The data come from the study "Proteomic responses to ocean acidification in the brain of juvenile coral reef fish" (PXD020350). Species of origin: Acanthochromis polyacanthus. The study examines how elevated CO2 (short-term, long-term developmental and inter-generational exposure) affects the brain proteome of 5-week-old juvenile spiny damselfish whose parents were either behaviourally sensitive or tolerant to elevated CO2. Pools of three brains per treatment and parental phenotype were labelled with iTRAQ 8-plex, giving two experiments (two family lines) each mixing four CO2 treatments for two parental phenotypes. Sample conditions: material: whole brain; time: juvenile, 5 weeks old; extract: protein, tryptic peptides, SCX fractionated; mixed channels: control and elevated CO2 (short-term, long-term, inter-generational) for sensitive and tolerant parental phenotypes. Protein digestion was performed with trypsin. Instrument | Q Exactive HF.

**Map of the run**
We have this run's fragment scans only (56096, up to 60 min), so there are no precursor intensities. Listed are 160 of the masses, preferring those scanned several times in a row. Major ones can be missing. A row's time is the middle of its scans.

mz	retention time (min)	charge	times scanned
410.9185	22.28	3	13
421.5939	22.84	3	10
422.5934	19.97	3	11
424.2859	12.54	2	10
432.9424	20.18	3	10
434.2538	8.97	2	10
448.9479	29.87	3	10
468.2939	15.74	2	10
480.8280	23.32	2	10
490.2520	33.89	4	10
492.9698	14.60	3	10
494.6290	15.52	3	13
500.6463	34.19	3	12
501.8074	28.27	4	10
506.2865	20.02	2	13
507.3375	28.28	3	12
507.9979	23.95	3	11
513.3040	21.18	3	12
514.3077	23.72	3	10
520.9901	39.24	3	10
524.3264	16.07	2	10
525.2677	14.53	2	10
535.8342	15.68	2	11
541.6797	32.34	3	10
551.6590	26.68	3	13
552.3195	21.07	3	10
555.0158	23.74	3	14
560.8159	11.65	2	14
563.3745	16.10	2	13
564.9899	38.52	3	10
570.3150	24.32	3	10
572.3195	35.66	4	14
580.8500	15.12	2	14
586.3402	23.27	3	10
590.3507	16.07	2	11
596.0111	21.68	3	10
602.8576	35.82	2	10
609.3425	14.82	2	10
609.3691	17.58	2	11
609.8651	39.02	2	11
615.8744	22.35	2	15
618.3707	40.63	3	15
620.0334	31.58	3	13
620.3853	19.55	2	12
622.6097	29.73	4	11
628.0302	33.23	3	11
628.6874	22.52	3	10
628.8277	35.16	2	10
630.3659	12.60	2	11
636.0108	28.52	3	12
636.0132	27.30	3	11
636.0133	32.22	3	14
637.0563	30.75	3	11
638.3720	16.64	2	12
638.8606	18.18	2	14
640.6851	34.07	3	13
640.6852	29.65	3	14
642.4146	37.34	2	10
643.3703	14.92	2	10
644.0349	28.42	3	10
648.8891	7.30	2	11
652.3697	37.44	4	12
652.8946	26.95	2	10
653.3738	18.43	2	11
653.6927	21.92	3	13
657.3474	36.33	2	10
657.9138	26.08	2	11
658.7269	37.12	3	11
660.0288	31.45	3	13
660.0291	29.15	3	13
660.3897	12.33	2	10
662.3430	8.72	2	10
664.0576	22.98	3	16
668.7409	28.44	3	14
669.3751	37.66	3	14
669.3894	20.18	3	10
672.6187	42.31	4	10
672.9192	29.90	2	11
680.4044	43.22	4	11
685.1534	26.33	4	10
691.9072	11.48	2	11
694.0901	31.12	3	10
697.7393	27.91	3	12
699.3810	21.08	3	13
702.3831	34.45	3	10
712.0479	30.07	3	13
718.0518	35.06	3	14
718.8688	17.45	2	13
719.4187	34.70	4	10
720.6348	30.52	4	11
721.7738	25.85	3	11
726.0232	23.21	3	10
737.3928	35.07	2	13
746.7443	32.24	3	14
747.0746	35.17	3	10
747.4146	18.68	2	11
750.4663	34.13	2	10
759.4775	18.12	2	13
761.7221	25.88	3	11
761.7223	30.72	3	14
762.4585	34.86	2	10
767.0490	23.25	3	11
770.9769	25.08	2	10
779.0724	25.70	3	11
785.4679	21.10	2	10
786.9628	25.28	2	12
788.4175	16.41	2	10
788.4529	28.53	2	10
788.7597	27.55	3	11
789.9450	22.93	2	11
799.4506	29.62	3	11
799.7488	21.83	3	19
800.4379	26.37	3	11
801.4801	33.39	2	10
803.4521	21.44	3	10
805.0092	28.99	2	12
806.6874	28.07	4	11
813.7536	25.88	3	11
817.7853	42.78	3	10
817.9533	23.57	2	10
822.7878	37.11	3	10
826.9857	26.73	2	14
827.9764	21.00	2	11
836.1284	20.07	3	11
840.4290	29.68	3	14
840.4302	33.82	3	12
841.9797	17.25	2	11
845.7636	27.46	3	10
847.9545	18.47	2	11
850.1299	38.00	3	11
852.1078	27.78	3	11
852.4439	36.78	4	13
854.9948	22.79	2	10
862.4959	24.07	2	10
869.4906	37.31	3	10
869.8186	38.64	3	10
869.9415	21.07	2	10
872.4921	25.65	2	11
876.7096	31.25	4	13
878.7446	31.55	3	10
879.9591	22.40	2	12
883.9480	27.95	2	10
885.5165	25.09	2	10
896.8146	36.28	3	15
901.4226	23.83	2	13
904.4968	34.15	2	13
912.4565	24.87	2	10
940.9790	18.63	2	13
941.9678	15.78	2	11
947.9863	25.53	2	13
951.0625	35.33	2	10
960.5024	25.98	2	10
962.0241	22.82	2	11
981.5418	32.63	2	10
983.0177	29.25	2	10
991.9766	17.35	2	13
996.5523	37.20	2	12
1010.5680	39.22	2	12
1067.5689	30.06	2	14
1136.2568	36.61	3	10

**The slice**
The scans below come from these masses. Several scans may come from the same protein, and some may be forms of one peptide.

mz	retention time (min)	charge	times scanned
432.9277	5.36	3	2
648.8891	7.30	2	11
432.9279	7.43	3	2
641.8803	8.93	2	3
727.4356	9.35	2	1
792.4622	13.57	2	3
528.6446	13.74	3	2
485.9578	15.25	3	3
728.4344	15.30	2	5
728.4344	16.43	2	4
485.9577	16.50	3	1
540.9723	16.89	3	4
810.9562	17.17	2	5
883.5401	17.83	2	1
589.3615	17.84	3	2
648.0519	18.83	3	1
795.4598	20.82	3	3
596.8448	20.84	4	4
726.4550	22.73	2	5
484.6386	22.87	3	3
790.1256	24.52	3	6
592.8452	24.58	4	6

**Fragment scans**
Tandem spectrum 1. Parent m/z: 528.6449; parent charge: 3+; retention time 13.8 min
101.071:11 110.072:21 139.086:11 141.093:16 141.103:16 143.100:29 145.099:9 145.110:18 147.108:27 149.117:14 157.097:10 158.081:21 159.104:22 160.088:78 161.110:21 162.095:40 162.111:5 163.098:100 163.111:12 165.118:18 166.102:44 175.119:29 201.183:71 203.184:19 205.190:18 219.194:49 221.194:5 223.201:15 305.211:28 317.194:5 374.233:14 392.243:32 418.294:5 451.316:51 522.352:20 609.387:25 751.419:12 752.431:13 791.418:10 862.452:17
Fragment assignments: 451.32 y1, 392.24 b1, 305.21 whole tag, 609.39 y3, 522.35 y2, 862.45 b6, 101.07 immonium Q, 791.42 b5
Peptide: (itraq8)-SPSSQALSAK(itraq8)
How sure: 99%
Source protein: Microtubule-associated protein (A0A3Q1GZZ7)

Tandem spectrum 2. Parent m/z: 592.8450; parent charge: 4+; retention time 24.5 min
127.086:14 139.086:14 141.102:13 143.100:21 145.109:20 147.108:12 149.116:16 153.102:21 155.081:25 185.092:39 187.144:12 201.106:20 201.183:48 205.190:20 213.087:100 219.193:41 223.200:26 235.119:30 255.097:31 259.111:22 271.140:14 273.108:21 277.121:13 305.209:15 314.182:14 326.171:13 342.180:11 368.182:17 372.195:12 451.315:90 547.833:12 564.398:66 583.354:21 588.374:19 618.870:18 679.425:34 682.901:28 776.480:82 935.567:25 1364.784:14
Fragment assignments: 451.32 y1, 776.48 y4, 564.40 y2, 679.43 y3, 682.90 b12 2+, 583.35 b9 2+, 618.87 b10 2+, 305.21 whole tag, 271.14 AAAG internal, 1364.78 b12, 326.17 PDL internal, 547.83 b8 2+
Peptide: (itraq8)-SRPPAPLAAAAGPMPDLK(itraq8)
How sure: 90%
Source protein: Microtubule-associated protein (A0A3Q1GZZ7)

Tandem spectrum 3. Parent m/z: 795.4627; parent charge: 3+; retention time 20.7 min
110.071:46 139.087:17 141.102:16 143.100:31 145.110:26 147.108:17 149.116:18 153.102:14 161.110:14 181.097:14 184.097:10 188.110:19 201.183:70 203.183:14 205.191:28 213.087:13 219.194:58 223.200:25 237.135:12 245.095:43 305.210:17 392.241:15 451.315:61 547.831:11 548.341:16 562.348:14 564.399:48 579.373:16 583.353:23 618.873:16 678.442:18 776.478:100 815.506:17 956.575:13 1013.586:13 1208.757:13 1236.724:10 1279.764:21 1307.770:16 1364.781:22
Compared with scan 2, this peptide measures about 16.02 Da heavier. Recurring here: that scan's b8 2+, b9 2+, b10 2+, b12, y1, y2 and y4.
Fragment assignments: 776.48 y4, 451.32 y1, 564.40 y2, 583.35 b9 2+, 1364.78 b12, 1279.76 a11, 305.21 whole tag, 1307.77 b11, 548.34 b2, 618.87 b10 2+, 392.24 b1, 1013.59 y7-CH4SO, 547.83 b8 2+, 1236.72 b10
Peptide: (itraq8)-SRPPAPLAAAAGPM(ox)PDLK(itraq8)
How sure: 90%
Source protein: Microtubule-associated protein (A0A3Q1GZZ7)

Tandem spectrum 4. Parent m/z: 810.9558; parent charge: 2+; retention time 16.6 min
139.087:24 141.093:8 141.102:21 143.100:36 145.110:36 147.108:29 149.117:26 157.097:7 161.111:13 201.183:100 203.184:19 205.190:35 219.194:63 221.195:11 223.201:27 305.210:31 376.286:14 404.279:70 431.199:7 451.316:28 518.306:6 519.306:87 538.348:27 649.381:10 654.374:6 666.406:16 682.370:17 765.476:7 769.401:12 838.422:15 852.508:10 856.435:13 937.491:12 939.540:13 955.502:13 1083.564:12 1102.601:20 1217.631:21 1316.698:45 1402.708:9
Fragment assignments: 519.31 b2, 404.28 b1, 305.21 whole tag, 451.32 y1, 538.35 y2, 1217.63 y8, 1102.60 y7, 682.37 b3, 666.41 y3, 838.42 b5-H2O, 376.29 a1, 856.44 b5, 955.50 b6, 939.54 y6, 937.49 b6-H2O, 769.40 b4, 1083.56 b7, 649.38 y3-NH3, 852.51 y5, 765.48 y4, 654.37 a3
Peptide: (itraq8)-VDYSSVQSK(itraq8)
How sure: 99%
Source protein: Microtubule-associated protein (A0A3Q1GZZ7)

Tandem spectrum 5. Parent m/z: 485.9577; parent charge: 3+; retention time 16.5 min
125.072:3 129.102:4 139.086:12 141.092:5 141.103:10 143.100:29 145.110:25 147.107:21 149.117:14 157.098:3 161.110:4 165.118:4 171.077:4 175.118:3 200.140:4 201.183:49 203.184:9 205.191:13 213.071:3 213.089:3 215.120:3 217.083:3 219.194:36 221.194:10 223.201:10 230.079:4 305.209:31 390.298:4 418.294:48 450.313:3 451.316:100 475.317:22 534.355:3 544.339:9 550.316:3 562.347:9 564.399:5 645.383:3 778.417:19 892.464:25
Fragment assignments: 451.32 y1, 418.29 b1, 305.21 whole tag, 892.46 b6, 475.32 b2, 778.42 b5, 562.35 b3, 544.34 b3-H2O, 564.40 y2, 390.30 a1, 645.38 b4-H2O, 217.08 TD internal, 534.36 a3
Peptide: (itraq8)-IGSTDNIK(itraq8)
How sure: 99%
Source protein: Microtubule-associated protein (A0A3Q1GZZ7)

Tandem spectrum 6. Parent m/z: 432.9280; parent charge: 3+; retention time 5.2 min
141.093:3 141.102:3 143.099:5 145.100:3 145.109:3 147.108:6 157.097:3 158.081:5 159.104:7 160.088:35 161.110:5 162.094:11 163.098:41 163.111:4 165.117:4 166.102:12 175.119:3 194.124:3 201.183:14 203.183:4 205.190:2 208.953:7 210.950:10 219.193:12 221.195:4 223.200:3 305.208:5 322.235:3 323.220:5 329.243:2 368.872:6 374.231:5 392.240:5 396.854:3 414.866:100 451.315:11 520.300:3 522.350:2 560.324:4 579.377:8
Fragment assignments: 451.32 y1, 579.38 y3, 392.24 b1, 305.21 whole tag, 520.30 b2, 522.35 y2
Peptide: (itraq8)-SQTPGAK(itraq8)
How sure: 90%
Source protein: Microtubule-associated protein (A0A3Q1GZZ7)

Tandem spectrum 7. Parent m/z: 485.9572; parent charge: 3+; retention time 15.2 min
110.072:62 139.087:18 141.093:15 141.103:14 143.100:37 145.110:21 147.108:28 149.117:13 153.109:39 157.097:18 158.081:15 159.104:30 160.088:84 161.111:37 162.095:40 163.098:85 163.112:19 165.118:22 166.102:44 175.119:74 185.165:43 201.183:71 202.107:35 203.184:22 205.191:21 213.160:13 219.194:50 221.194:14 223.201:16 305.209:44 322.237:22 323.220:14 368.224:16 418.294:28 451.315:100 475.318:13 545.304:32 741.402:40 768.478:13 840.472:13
The same precursor as scan 5. The peaks in common include that scan's b1, b2 and y1.
Fragment assignments: 451.32 y1, 418.29 b1, 475.32 b2
Peptide: (itraq8)-IGSTDNIK(itraq8)
How sure: 90%
Source protein: Microtubule-associated protein (A0A3Q1GZZ7)

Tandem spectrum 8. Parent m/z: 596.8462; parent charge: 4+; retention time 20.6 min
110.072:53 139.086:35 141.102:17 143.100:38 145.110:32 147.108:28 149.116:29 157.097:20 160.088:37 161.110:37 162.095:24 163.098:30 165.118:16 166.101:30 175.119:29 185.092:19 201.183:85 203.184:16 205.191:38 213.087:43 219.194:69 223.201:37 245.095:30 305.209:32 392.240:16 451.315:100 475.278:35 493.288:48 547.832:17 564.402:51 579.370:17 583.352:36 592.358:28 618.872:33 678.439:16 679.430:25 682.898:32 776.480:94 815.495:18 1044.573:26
The same neutral mass as scan 3, at another charge and at about the same time. Shared peaks include scan 3's b1, b8 2+, b9 2+, b10 2+, y1, y2 and y4.
Fragment assignments: 451.32 y1, 776.48 y4, 564.40 y2, 583.35 b9 2+, 618.87 b10 2+, 682.90 b12 2+, 305.21 whole tag, 679.43 y3, 547.83 b8 2+, 392.24 b1
Peptide: (itraq8)-SRPPAPLAAAAGPM(ox)PDLK(itraq8)
How sure: 99%
Source protein: Microtubule-associated protein (A0A3Q1GZZ7)

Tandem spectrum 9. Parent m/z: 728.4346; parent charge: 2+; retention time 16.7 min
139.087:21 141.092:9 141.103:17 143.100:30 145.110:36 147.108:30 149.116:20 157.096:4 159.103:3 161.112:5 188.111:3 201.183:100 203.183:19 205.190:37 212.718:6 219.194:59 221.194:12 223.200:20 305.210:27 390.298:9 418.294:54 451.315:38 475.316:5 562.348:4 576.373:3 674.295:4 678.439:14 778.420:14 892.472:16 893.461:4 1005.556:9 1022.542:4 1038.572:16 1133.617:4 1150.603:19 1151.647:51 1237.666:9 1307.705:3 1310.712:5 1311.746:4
The same neutral mass as scan 5, in a different charge state and at about the same time. The peaks in common include that scan's b1, b2, b3, b5, b6 and y1.
Fragment assignments: 418.29 b1, 451.32 y1, 305.21 whole tag, 1038.57 y7, 892.47 b6, 678.44 y3, 778.42 b5, 390.30 a1, 1005.56 b7, 475.32 b2, 562.35 b3
Peptide: (itraq8)-IGSTDNIK(itraq8)
How sure: 99%
Source protein: Microtubule-associated protein (A0A3Q1GZZ7)

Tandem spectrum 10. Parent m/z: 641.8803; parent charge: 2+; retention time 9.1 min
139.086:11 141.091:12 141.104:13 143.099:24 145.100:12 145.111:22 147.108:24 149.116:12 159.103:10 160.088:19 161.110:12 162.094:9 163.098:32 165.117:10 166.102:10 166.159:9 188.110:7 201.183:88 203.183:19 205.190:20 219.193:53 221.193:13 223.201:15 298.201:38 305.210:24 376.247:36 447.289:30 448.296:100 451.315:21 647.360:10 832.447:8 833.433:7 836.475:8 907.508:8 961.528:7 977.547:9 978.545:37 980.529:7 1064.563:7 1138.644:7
Fragment assignments: 376.25 b1, 447.29 b2, 305.21 whole tag, 451.32 y1, 647.36 b4, 832.45 b6, 836.48 y5, 907.51 y6
Peptide: (itraq8)-AAAEANK(itraq8)
How sure: 90%
Source protein: Microtubule-associated protein (A0A3Q1GZZ7)

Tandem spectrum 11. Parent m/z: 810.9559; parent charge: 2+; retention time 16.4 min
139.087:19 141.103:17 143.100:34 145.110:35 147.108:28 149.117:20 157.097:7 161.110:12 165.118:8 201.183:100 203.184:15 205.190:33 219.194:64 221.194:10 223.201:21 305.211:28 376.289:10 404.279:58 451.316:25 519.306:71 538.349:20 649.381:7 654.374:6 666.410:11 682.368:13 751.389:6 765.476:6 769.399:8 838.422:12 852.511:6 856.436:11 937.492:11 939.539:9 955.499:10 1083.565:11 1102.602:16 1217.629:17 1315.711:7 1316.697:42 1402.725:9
The same precursor as scan 4 and at about the same time. Shared peaks include scan 4's y1, y2, y3, y4, y5, y6, y7 and y8.
Fragment assignments: 519.31 b2, 404.28 b1, 305.21 whole tag, 451.32 y1, 538.35 y2, 1217.63 y8, 1102.60 y7, 682.37 b3, 838.42 b5-H2O, 1083.57 b7, 856.44 b5, 937.49 b6-H2O, 666.41 y3, 376.29 a1, 955.50 b6, 939.54 y6, 769.40 b4, 649.38 y3-NH3, 852.51 y5, 654.37 a3, 765.48 y4, 751.39 b4-H2O
Peptide: (itraq8)-VDYSSVQSK(itraq8)
How sure: 99%
Source protein: Microtubule-associated protein (A0A3Q1GZZ7)

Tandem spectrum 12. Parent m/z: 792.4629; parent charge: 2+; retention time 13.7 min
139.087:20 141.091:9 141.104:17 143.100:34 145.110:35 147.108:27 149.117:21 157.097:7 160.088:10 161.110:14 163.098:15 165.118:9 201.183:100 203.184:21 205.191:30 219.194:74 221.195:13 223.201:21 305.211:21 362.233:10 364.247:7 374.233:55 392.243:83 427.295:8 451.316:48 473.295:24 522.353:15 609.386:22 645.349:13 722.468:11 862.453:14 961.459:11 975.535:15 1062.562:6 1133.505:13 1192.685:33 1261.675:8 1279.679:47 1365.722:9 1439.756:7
The same neutral mass as scan 1, at another charge and at about the same time. Shared peaks include that scan's b1, b6, y1, y2 and y3.
Fragment assignments: 392.24 b1, 451.32 y1, 1192.69 y9, 609.39 y3, 305.21 whole tag, 975.54 b7, 522.35 y2, 862.45 b6, 645.35 b4-H2O, 722.47 y4, 364.25 a1, 1062.56 b8
Peptide: (itraq8)-SPSSQALSAK(itraq8)
How sure: 99%
Source protein: Microtubule-associated protein (A0A3Q1GZZ7)

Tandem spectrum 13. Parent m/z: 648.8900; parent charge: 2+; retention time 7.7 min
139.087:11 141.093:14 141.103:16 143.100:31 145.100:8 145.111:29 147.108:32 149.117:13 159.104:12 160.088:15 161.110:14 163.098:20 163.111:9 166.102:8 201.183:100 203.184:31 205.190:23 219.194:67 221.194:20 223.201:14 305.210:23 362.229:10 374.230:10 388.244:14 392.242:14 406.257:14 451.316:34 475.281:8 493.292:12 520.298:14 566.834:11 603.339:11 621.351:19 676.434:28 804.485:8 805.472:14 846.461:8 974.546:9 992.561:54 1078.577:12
The same neutral mass as scan 6, at another charge, but 2 min later. The peaks in common include that scan's b1, b2 and y1.
Fragment assignments: 451.32 y1, 676.43 y4, 305.21 whole tag, 621.35 b3, 520.30 b2, 392.24 b1, 603.34 b3-H2O, 846.46 b6
Peptide: (itraq8)-SQTPGAK(itraq8)
How sure: 98%
Source protein: Microtubule-associated protein (A0A3Q1GZZ7)

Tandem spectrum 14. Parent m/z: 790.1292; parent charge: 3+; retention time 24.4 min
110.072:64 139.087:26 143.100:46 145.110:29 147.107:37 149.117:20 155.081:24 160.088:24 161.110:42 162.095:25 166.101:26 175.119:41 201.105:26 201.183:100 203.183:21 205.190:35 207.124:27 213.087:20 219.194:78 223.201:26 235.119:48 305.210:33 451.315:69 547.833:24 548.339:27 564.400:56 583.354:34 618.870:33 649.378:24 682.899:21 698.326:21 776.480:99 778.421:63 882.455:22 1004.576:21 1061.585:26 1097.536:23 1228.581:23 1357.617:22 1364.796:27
Same neutral mass as scan 2, in a different charge state and at about the same time. Shared peaks include that scan's b8 2+, b9 2+, b10 2+, b12, b12 2+, y1, y2 and y4.
Fragment assignments: 776.48 y4, 451.32 y1, 564.40 y2, 583.35 b9 2+, 305.21 whole tag, 618.87 b10 2+, 548.34 b2, 1364.80 b12, 1061.59 y7, 547.83 b8 2+, 1004.58 y6, 682.90 b12 2+
Peptide: (itraq8)-SRPPAPLAAAAGPMPDLK(itraq8)
How sure: 99%
Source protein: Microtubule-associated protein (A0A3Q1GZZ7)

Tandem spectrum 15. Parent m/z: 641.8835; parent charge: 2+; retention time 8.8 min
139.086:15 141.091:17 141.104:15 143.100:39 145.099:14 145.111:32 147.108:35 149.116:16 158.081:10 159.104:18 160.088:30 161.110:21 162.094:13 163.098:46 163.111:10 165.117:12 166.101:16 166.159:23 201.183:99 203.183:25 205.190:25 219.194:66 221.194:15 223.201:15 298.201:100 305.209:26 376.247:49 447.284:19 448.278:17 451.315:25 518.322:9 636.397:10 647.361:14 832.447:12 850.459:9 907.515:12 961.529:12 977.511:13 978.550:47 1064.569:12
The same precursor as scan 10 and at about the same time. Recurring here: that scan's b1, b2, b4, b6, y1 and y6.
Fragment assignments: 376.25 b1, 305.21 whole tag, 451.32 y1, 447.28 b2, 647.36 b4, 907.52 y6, 832.45 b6, 636.40 y3, 518.32 b3
Peptide: (itraq8)-AAAEANK(itraq8)
How sure: 90%
Source protein: Microtubule-associated protein (A0A3Q1GZZ7)

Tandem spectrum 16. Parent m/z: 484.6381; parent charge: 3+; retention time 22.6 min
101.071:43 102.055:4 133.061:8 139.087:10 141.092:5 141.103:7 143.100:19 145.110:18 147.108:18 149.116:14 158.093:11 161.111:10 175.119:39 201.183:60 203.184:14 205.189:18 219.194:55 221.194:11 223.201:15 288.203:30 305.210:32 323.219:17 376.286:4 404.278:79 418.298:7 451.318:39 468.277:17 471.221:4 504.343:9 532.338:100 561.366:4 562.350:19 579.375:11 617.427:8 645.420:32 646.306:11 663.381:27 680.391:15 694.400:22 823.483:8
Fragment assignments: 532.34 b2, 404.28 b1, 101.07 immonium Q, 451.32 y1, 645.42 b3, 305.21 whole tag, 694.40 y3, 562.35 y2-NH3, 579.38 y2, 504.34 a2, 617.43 a3, 561.37 y2-H2O, 376.29 a1
Peptide: (itraq8)-VQILDQK(itraq8)
How sure: 99%
Source protein: Microtubule-associated protein (A0A3Q1GZZ7)

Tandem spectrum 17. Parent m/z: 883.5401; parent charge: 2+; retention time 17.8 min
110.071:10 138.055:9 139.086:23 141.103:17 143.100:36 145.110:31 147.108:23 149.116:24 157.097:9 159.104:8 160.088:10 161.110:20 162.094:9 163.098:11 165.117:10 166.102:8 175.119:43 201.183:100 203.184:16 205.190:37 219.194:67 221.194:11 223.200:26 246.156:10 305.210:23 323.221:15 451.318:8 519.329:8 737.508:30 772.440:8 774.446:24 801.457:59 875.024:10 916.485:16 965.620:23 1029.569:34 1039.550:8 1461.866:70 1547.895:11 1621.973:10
Fragment assignments: 801.46 y7, 175.12 y1, 1029.57 y9, 737.51 b1, 965.62 b3, 916.49 y8, 246.16 y2, 875.02 parent-NH3 2+
Peptide: (itraq8)-K(itraq8)LDLTNVQAR
How sure: 99%
Source protein: Microtubule-associated protein (A0A3Q1GZZ7)

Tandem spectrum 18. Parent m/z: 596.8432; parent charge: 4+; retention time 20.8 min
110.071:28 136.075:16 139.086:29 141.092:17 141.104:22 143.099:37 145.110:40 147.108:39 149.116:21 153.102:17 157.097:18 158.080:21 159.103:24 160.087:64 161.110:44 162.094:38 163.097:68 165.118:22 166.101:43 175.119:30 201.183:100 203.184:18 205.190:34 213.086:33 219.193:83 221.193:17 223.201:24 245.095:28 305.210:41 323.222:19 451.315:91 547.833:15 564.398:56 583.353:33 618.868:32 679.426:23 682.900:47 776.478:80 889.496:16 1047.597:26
The same precursor as scan 8 and at about the same time. Shared peaks include scan 8's b8 2+, b9 2+, b10 2+, b12 2+, y1, y2, y3 and y4.
Fragment assignments: 451.32 y1, 776.48 y4, 564.40 y2, 682.90 b12 2+, 305.21 whole tag, 583.35 b9 2+, 618.87 b10 2+, 679.43 y3, 547.83 b8 2+
Peptide: (itraq8)-SRPPAPLAAAAGPM(ox)PDLK(itraq8)
How sure: 90%
Source protein: Microtubule-associated protein (A0A3Q1GZZ7)

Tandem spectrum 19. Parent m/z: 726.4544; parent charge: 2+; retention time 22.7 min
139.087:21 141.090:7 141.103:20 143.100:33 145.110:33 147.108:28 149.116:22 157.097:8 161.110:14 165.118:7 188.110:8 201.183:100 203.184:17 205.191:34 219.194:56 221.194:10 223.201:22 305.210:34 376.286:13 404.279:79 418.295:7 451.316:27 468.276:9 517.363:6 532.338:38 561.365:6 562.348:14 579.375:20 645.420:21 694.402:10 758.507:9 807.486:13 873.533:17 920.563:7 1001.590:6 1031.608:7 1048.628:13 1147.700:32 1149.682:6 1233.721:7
The same neutral mass as scan 16, in a different charge state and at about the same time. Shared peaks include that scan's b1, b2, b3, y1, y2 and y3.
Fragment assignments: 404.28 b1, 532.34 b2, 305.21 whole tag, 451.32 y1, 645.42 b3, 579.38 y2, 873.53 b5, 562.35 y2-NH3, 376.29 a1, 807.49 y4, 1048.63 y6, 694.40 y3, 758.51 b4, 1031.61 y6-NH3, 920.56 y5, 1001.59 b6, 561.37 y2-H2O
Peptide: (itraq8)-VQILDQK(itraq8)
How sure: 99%
Source protein: Microtubule-associated protein (A0A3Q1GZZ7)

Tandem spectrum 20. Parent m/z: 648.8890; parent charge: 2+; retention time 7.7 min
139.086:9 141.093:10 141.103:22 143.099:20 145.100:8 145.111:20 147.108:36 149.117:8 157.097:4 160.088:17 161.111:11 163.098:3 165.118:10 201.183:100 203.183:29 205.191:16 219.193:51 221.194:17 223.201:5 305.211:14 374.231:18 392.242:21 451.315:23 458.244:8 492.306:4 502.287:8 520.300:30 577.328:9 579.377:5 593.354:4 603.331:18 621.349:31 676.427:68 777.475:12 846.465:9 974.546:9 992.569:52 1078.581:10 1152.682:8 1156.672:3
The same neutral mass as scan 6, in a different charge state, but 2 min later. Shared peaks include scan 6's b1, b2, y1 and y3.
Fragment assignments: 676.43 y4, 621.35 b3, 520.30 b2, 451.32 y1, 392.24 b1, 603.33 b3-H2O, 305.21 whole tag, 777.48 y5, 846.47 b6, 502.29 b2-H2O, 579.38 y3, 492.31 a2, 593.35 a3
Peptide: (itraq8)-SQTPGAK(itraq8)
How sure: 99%
Source protein: Microtubule-associated protein (A0A3Q1GZZ7)

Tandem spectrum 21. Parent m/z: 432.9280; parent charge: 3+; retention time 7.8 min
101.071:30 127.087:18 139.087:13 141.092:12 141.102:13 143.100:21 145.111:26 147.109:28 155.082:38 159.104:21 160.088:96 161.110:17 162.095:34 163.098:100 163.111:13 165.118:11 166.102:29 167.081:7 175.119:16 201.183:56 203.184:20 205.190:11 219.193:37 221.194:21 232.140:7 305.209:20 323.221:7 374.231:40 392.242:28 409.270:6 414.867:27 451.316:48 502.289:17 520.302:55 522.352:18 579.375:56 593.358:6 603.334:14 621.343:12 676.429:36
The same precursor as scan 6, but 3 min later. Recurring here: that scan's b1, b2, y1, y2 and y3.
Fragment assignments: 579.38 y3, 520.30 b2, 451.32 y1, 676.43 y4, 101.07 immonium Q, 392.24 b1, 305.21 whole tag, 522.35 y2, 502.29 b2-H2O, 603.33 b3-H2O, 621.34 b3, 593.36 a3
Peptide: (itraq8)-SQTPGAK(itraq8)
How sure: 99%
Source protein: Microtubule-associated protein (A0A3Q1GZZ7)

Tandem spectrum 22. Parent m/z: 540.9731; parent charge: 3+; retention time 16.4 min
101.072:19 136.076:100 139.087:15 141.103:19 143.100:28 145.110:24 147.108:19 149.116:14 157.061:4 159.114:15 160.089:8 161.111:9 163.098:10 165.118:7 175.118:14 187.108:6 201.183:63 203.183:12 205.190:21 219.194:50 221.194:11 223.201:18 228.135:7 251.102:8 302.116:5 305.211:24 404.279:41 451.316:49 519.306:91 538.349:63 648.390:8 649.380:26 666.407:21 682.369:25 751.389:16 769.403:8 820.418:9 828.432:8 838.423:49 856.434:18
Same neutral mass as scan 11, in a different charge state and at about the same time. Recurring here: that scan's b1, b2, b3, b4, b5, y1, y2 and y3.
Fragment assignments: 136.08 immonium Y, 519.31 b2, 538.35 y2, 451.32 y1, 838.42 b5-H2O, 404.28 b1, 649.38 y3-NH3, 682.37 b3, 305.21 whole tag, 666.41 y3, 101.07 immonium Q, 856.43 b5, 751.39 b4-H2O, 159.11 SV-CO internal, 648.39 y3-H2O, 251.10 YS internal, 769.40 b4, 228.14 VQ internal, 187.11 SV internal
Peptide: (itraq8)-VDYSSVQSK(itraq8)
How sure: 99%
Source protein: Microtubule-associated protein (A0A3Q1GZZ7)

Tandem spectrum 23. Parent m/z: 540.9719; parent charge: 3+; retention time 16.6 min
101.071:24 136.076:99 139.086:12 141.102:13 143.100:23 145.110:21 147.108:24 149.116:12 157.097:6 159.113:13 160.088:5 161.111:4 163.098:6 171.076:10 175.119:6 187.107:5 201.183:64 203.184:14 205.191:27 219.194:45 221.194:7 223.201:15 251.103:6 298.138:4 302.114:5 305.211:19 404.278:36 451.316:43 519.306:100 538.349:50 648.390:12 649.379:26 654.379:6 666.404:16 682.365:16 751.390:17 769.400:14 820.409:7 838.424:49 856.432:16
Same neutral mass as scan 4, in a different charge state and at about the same time. Shared peaks include scan 4's b1, b2, b3, b4, b5, y1, y2 and y3.
Fragment assignments: 519.31 b2, 136.08 immonium Y, 538.35 y2, 838.42 b5-H2O, 451.32 y1, 404.28 b1, 649.38 y3-NH3, 101.07 immonium Q, 305.21 whole tag, 751.39 b4-H2O, 682.37 b3, 666.40 y3, 856.43 b5, 769.40 b4, 159.11 SV-CO internal, 648.39 y3-H2O, 251.10 YS internal, 654.38 a3, 187.11 SV internal
Peptide: (itraq8)-VDYSSVQSK(itraq8)
How sure: 99%
Source protein: Microtubule-associated protein (A0A3Q1GZZ7)

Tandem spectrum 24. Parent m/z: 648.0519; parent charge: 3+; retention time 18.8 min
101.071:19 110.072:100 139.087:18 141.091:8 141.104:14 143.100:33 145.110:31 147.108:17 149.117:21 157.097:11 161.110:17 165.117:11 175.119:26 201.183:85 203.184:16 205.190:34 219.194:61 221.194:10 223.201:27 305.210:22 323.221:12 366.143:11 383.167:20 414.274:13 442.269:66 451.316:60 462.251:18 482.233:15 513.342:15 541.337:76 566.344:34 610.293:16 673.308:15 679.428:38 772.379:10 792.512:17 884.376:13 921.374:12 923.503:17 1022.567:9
Fragment assignments: 110.07 immonium H, 541.34 b2, 442.27 b1, 451.32 y1, 679.43 y3, 566.34 y2, 305.21 whole tag, 383.17 PGGGN internal, 101.07 immonium Q, 462.25 b7 2+, 792.51 y4, 923.50 b7, 482.23 PGGGNV internal, 513.34 a2, 414.27 a1, 1022.57 b8
Peptide: (itraq8)-HVPGGGNVQILDK(itraq8)
How sure: 90%
Source protein: Microtubule-associated protein (A0A3Q1GZZ7)

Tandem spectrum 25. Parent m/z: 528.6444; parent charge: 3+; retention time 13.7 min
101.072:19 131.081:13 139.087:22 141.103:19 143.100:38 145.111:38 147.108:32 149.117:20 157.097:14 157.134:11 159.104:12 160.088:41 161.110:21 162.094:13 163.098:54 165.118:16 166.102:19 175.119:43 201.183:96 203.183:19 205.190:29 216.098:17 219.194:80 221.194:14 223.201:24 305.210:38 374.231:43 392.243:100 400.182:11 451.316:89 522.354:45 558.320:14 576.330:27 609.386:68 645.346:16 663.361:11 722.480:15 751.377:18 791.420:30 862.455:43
Same neutral mass as scan 12, in a different charge state and at about the same time. Shared peaks include scan 12's b1, b6, y1, y2 and y3.
Fragment assignments: 392.24 b1, 451.32 y1, 609.39 y3, 522.35 y2, 862.46 b6, 305.21 whole tag, 791.42 b5, 576.33 b3, 101.07 immonium Q, 645.35 b4-H2O, 558.32 b3-H2O, 663.36 b4, 400.18 PSSQ internal
Peptide: (itraq8)-SPSSQALSAK(itraq8)
How sure: 99%
Source protein: Microtubule-associated protein (A0A3Q1GZZ7)

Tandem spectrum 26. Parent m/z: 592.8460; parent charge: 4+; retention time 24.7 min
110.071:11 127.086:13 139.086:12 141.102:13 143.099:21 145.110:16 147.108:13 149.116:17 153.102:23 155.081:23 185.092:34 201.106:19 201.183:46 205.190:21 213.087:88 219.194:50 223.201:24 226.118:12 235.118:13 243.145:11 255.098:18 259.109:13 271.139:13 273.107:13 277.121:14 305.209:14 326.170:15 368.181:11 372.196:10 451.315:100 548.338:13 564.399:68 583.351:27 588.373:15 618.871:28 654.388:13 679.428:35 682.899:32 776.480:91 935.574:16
The same precursor as scan 2 and at about the same time. The peaks in common include scan 2's b9 2+, b10 2+, b12 2+, y1, y2, y3 and y4.
Fragment assignments: 451.32 y1, 776.48 y4, 564.40 y2, 679.43 y3, 682.90 b12 2+, 618.87 b10 2+, 583.35 b9 2+, 326.17 PDL internal, 305.21 whole tag, 654.39 b11 2+, 548.34 b2, 271.14 AAAG internal, 226.12 AGP internal
Peptide: (itraq8)-SRPPAPLAAAAGPMPDLK(itraq8)
How sure: 99%
Source protein: Microtubule-associated protein (A0A3Q1GZZ7)

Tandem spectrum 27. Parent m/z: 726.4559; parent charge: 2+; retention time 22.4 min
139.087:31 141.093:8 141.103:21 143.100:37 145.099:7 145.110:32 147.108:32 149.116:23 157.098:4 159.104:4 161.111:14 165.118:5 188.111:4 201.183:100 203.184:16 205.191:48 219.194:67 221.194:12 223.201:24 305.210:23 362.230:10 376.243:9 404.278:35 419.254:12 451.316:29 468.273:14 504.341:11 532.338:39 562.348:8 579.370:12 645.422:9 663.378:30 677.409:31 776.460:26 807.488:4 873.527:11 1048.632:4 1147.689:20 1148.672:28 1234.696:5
Same precursor as scan 19 and at about the same time. Shared peaks include that scan's b1, b2, b3, b5, y1, y2, y4 and y6.
Fragment assignments: 532.34 b2, 404.28 b1, 451.32 y1, 305.21 whole tag, 579.37 y2, 873.53 b5, 504.34 a2, 645.42 b3, 562.35 y2-NH3, 1048.63 y6, 807.49 y4
Peptide: (itraq8)-VQILDQK(itraq8)
How sure: 99%
Source protein: Microtubule-associated protein (A0A3Q1GZZ7)

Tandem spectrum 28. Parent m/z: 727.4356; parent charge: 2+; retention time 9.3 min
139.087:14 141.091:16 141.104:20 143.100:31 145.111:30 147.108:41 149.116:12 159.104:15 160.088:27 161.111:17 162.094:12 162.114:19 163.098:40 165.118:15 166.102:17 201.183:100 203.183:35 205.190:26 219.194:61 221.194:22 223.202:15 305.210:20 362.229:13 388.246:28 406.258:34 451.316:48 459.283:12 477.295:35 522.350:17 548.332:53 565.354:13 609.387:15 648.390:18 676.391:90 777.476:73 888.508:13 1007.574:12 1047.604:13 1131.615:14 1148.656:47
Fragment assignments: 676.39 b4, 777.48 y5, 548.33 b3, 451.32 y1, 477.30 b2, 406.26 b1, 305.21 whole tag, 648.39 a4, 522.35 y2, 609.39 y3, 1047.60 y8, 888.51 y6-NH3, 459.28 b2-H2O
Peptide: (itraq8)-TAAQPASAK(itraq8) at M+1
How sure: 99%
Source protein: Microtubule-associated protein (A0A3Q1GZZ7)

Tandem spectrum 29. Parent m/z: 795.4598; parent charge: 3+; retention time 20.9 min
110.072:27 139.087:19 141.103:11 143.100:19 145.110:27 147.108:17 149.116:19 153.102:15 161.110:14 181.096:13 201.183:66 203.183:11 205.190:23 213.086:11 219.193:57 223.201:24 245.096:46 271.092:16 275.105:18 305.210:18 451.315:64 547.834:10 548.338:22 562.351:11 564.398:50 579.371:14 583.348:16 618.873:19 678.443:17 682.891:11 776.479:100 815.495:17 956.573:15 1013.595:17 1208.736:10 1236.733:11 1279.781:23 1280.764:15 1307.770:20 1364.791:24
The same neutral mass as scan 8, at another charge and at about the same time. The peaks in common include scan 8's b8 2+, b9 2+, b10 2+, b12 2+, y1, y2 and y4.
Fragment assignments: 776.48 y4, 451.32 y1, 564.40 y2, 1364.79 b12, 1279.78 a11, 548.34 b2, 1307.77 b11, 618.87 b10 2+, 305.21 whole tag, 1013.60 y7-CH4SO, 583.35 b9 2+, 956.57 y6-CH4SO, 1236.73 b10, 682.89 b12 2+, 1208.74 a10, 547.83 b8 2+
Peptide: (itraq8)-SRPPAPLAAAAGPM(ox)PDLK(itraq8)
How sure: 99%
Source protein: Microtubule-associated protein (A0A3Q1GZZ7)

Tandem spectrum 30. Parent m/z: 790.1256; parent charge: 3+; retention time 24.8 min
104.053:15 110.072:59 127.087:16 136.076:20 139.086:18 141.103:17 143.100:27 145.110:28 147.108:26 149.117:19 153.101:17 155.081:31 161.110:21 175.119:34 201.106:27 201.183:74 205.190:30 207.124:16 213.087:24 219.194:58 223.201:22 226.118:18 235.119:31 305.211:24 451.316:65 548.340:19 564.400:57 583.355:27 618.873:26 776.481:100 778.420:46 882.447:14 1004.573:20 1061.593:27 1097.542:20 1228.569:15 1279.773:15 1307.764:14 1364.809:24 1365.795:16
Same neutral mass as scan 26, at another charge and at about the same time. The peaks in common include that scan's b2, b9 2+, b10 2+, y1, y2 and y4.
Fragment assignments: 776.48 y4, 451.32 y1, 564.40 y2, 1061.59 y7, 583.36 b9 2+, 618.87 b10 2+, 1364.81 b12, 305.21 whole tag, 1004.57 y6, 548.34 b2, 226.12 AGP internal, 104.05 immonium M, 1279.77 a11, 1307.76 b11
Peptide: (itraq8)-SRPPAPLAAAAGPMPDLK(itraq8)
How sure: 90%
Source protein: Microtubule-associated protein (A0A3Q1GZZ7)

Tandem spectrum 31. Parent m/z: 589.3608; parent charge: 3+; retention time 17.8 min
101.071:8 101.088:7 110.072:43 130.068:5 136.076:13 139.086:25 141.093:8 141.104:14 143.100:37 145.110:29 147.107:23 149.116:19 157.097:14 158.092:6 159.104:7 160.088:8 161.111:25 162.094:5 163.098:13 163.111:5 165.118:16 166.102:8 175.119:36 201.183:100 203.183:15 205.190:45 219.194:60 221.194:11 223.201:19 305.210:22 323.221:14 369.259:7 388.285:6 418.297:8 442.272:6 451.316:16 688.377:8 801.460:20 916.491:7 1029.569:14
Same neutral mass as scan 17, at another charge and at about the same time. Recurring here: scan 17's y1, y7, y8 and y9.
Fragment assignments: 175.12 y1, 801.46 y7, 1029.57 y9, 101.07 immonium Q, 688.38 y6, 369.26 b1 2+, 916.49 y8, 158.09 y1-NH3
Peptide: (itraq8)-K(itraq8)LDLTNVQAR
How sure: 90%
Source protein: Microtubule-associated protein (A0A3Q1GZZ7)

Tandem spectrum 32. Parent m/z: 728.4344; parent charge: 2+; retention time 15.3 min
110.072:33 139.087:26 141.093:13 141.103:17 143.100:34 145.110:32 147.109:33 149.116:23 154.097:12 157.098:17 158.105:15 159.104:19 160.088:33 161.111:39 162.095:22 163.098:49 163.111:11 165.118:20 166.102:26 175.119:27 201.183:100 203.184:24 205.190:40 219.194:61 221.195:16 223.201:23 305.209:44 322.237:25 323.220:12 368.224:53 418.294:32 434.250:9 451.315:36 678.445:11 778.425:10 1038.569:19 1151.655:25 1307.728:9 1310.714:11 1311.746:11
Same precursor as scan 9. Shared peaks include scan 9's b1, b5, y1, y3 and y7.
Fragment assignments: 305.21 whole tag, 451.32 y1, 418.29 b1, 1038.57 y7, 678.45 y3, 778.43 b5
Peptide: (itraq8)-IGSTDNIK(itraq8)
How sure: 90%
Source protein: Microtubule-associated protein (A0A3Q1GZZ7)

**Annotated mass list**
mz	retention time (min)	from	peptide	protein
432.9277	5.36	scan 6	(itraq8)-SQTPGAK(itraq8)	Microtubule-associated protein (A0A3Q1GZZ7)
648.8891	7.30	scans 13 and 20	(itraq8)-SQTPGAK(itraq8)	Microtubule-associated protein (A0A3Q1GZZ7)
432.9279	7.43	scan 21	(itraq8)-SQTPGAK(itraq8)	Microtubule-associated protein (A0A3Q1GZZ7)
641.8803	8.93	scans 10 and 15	(itraq8)-AAAEANK(itraq8)	Microtubule-associated protein (A0A3Q1GZZ7)
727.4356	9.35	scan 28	(itraq8)-TAAQPASAK(itraq8) at M+1	Microtubule-associated protein (A0A3Q1GZZ7)
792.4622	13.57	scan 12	(itraq8)-SPSSQALSAK(itraq8)	Microtubule-associated protein (A0A3Q1GZZ7)
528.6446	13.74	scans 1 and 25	(itraq8)-SPSSQALSAK(itraq8)	Microtubule-associated protein (A0A3Q1GZZ7)
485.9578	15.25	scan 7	(itraq8)-IGSTDNIK(itraq8)	Microtubule-associated protein (A0A3Q1GZZ7)
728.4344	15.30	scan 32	(itraq8)-IGSTDNIK(itraq8)	Microtubule-associated protein (A0A3Q1GZZ7)
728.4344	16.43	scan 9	(itraq8)-IGSTDNIK(itraq8)	Microtubule-associated protein (A0A3Q1GZZ7)
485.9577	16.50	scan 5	(itraq8)-IGSTDNIK(itraq8)	Microtubule-associated protein (A0A3Q1GZZ7)
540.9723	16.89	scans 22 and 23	(itraq8)-VDYSSVQSK(itraq8)	Microtubule-associated protein (A0A3Q1GZZ7)
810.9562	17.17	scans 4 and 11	(itraq8)-VDYSSVQSK(itraq8)	Microtubule-associated protein (A0A3Q1GZZ7)
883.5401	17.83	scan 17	(itraq8)-K(itraq8)LDLTNVQAR	Microtubule-associated protein (A0A3Q1GZZ7)
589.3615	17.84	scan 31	(itraq8)-K(itraq8)LDLTNVQAR	Microtubule-associated protein (A0A3Q1GZZ7)
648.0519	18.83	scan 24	(itraq8)-HVPGGGNVQILDK(itraq8)	Microtubule-associated protein (A0A3Q1GZZ7)
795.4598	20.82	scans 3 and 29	(itraq8)-SRPPAPLAAAAGPM(ox)PDLK(itraq8)	Microtubule-associated protein (A0A3Q1GZZ7)
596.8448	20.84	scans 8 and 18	(itraq8)-SRPPAPLAAAAGPM(ox)PDLK(itraq8)	Microtubule-associated protein (A0A3Q1GZZ7)
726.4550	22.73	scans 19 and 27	(itraq8)-VQILDQK(itraq8)	Microtubule-associated protein (A0A3Q1GZZ7)
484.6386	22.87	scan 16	(itraq8)-VQILDQK(itraq8)	Microtubule-associated protein (A0A3Q1GZZ7)
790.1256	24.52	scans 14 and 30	(itraq8)-SRPPAPLAAAAGPMPDLK(itraq8)	Microtubule-associated protein (A0A3Q1GZZ7)
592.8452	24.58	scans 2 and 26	(itraq8)-SRPPAPLAAAAGPMPDLK(itraq8)	Microtubule-associated protein (A0A3Q1GZZ7)

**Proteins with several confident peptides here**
- Scans 1, 2, 3, 4, 5, 6, 7, 8, 9, 10, 11, 12, 13, 14, 15, 16, 17, 18, 19, 20, 21, 22, 23, 24, 25, 26, 27, 28, 29, 30, 31 and 32: 10 peptides of Microtubule-associated protein (A0A3Q1GZZ7). These scans cover residues 93-99, 103-111, 134-150, 169-186, 192-199, 207-222 and 231-253 of its 458 residues.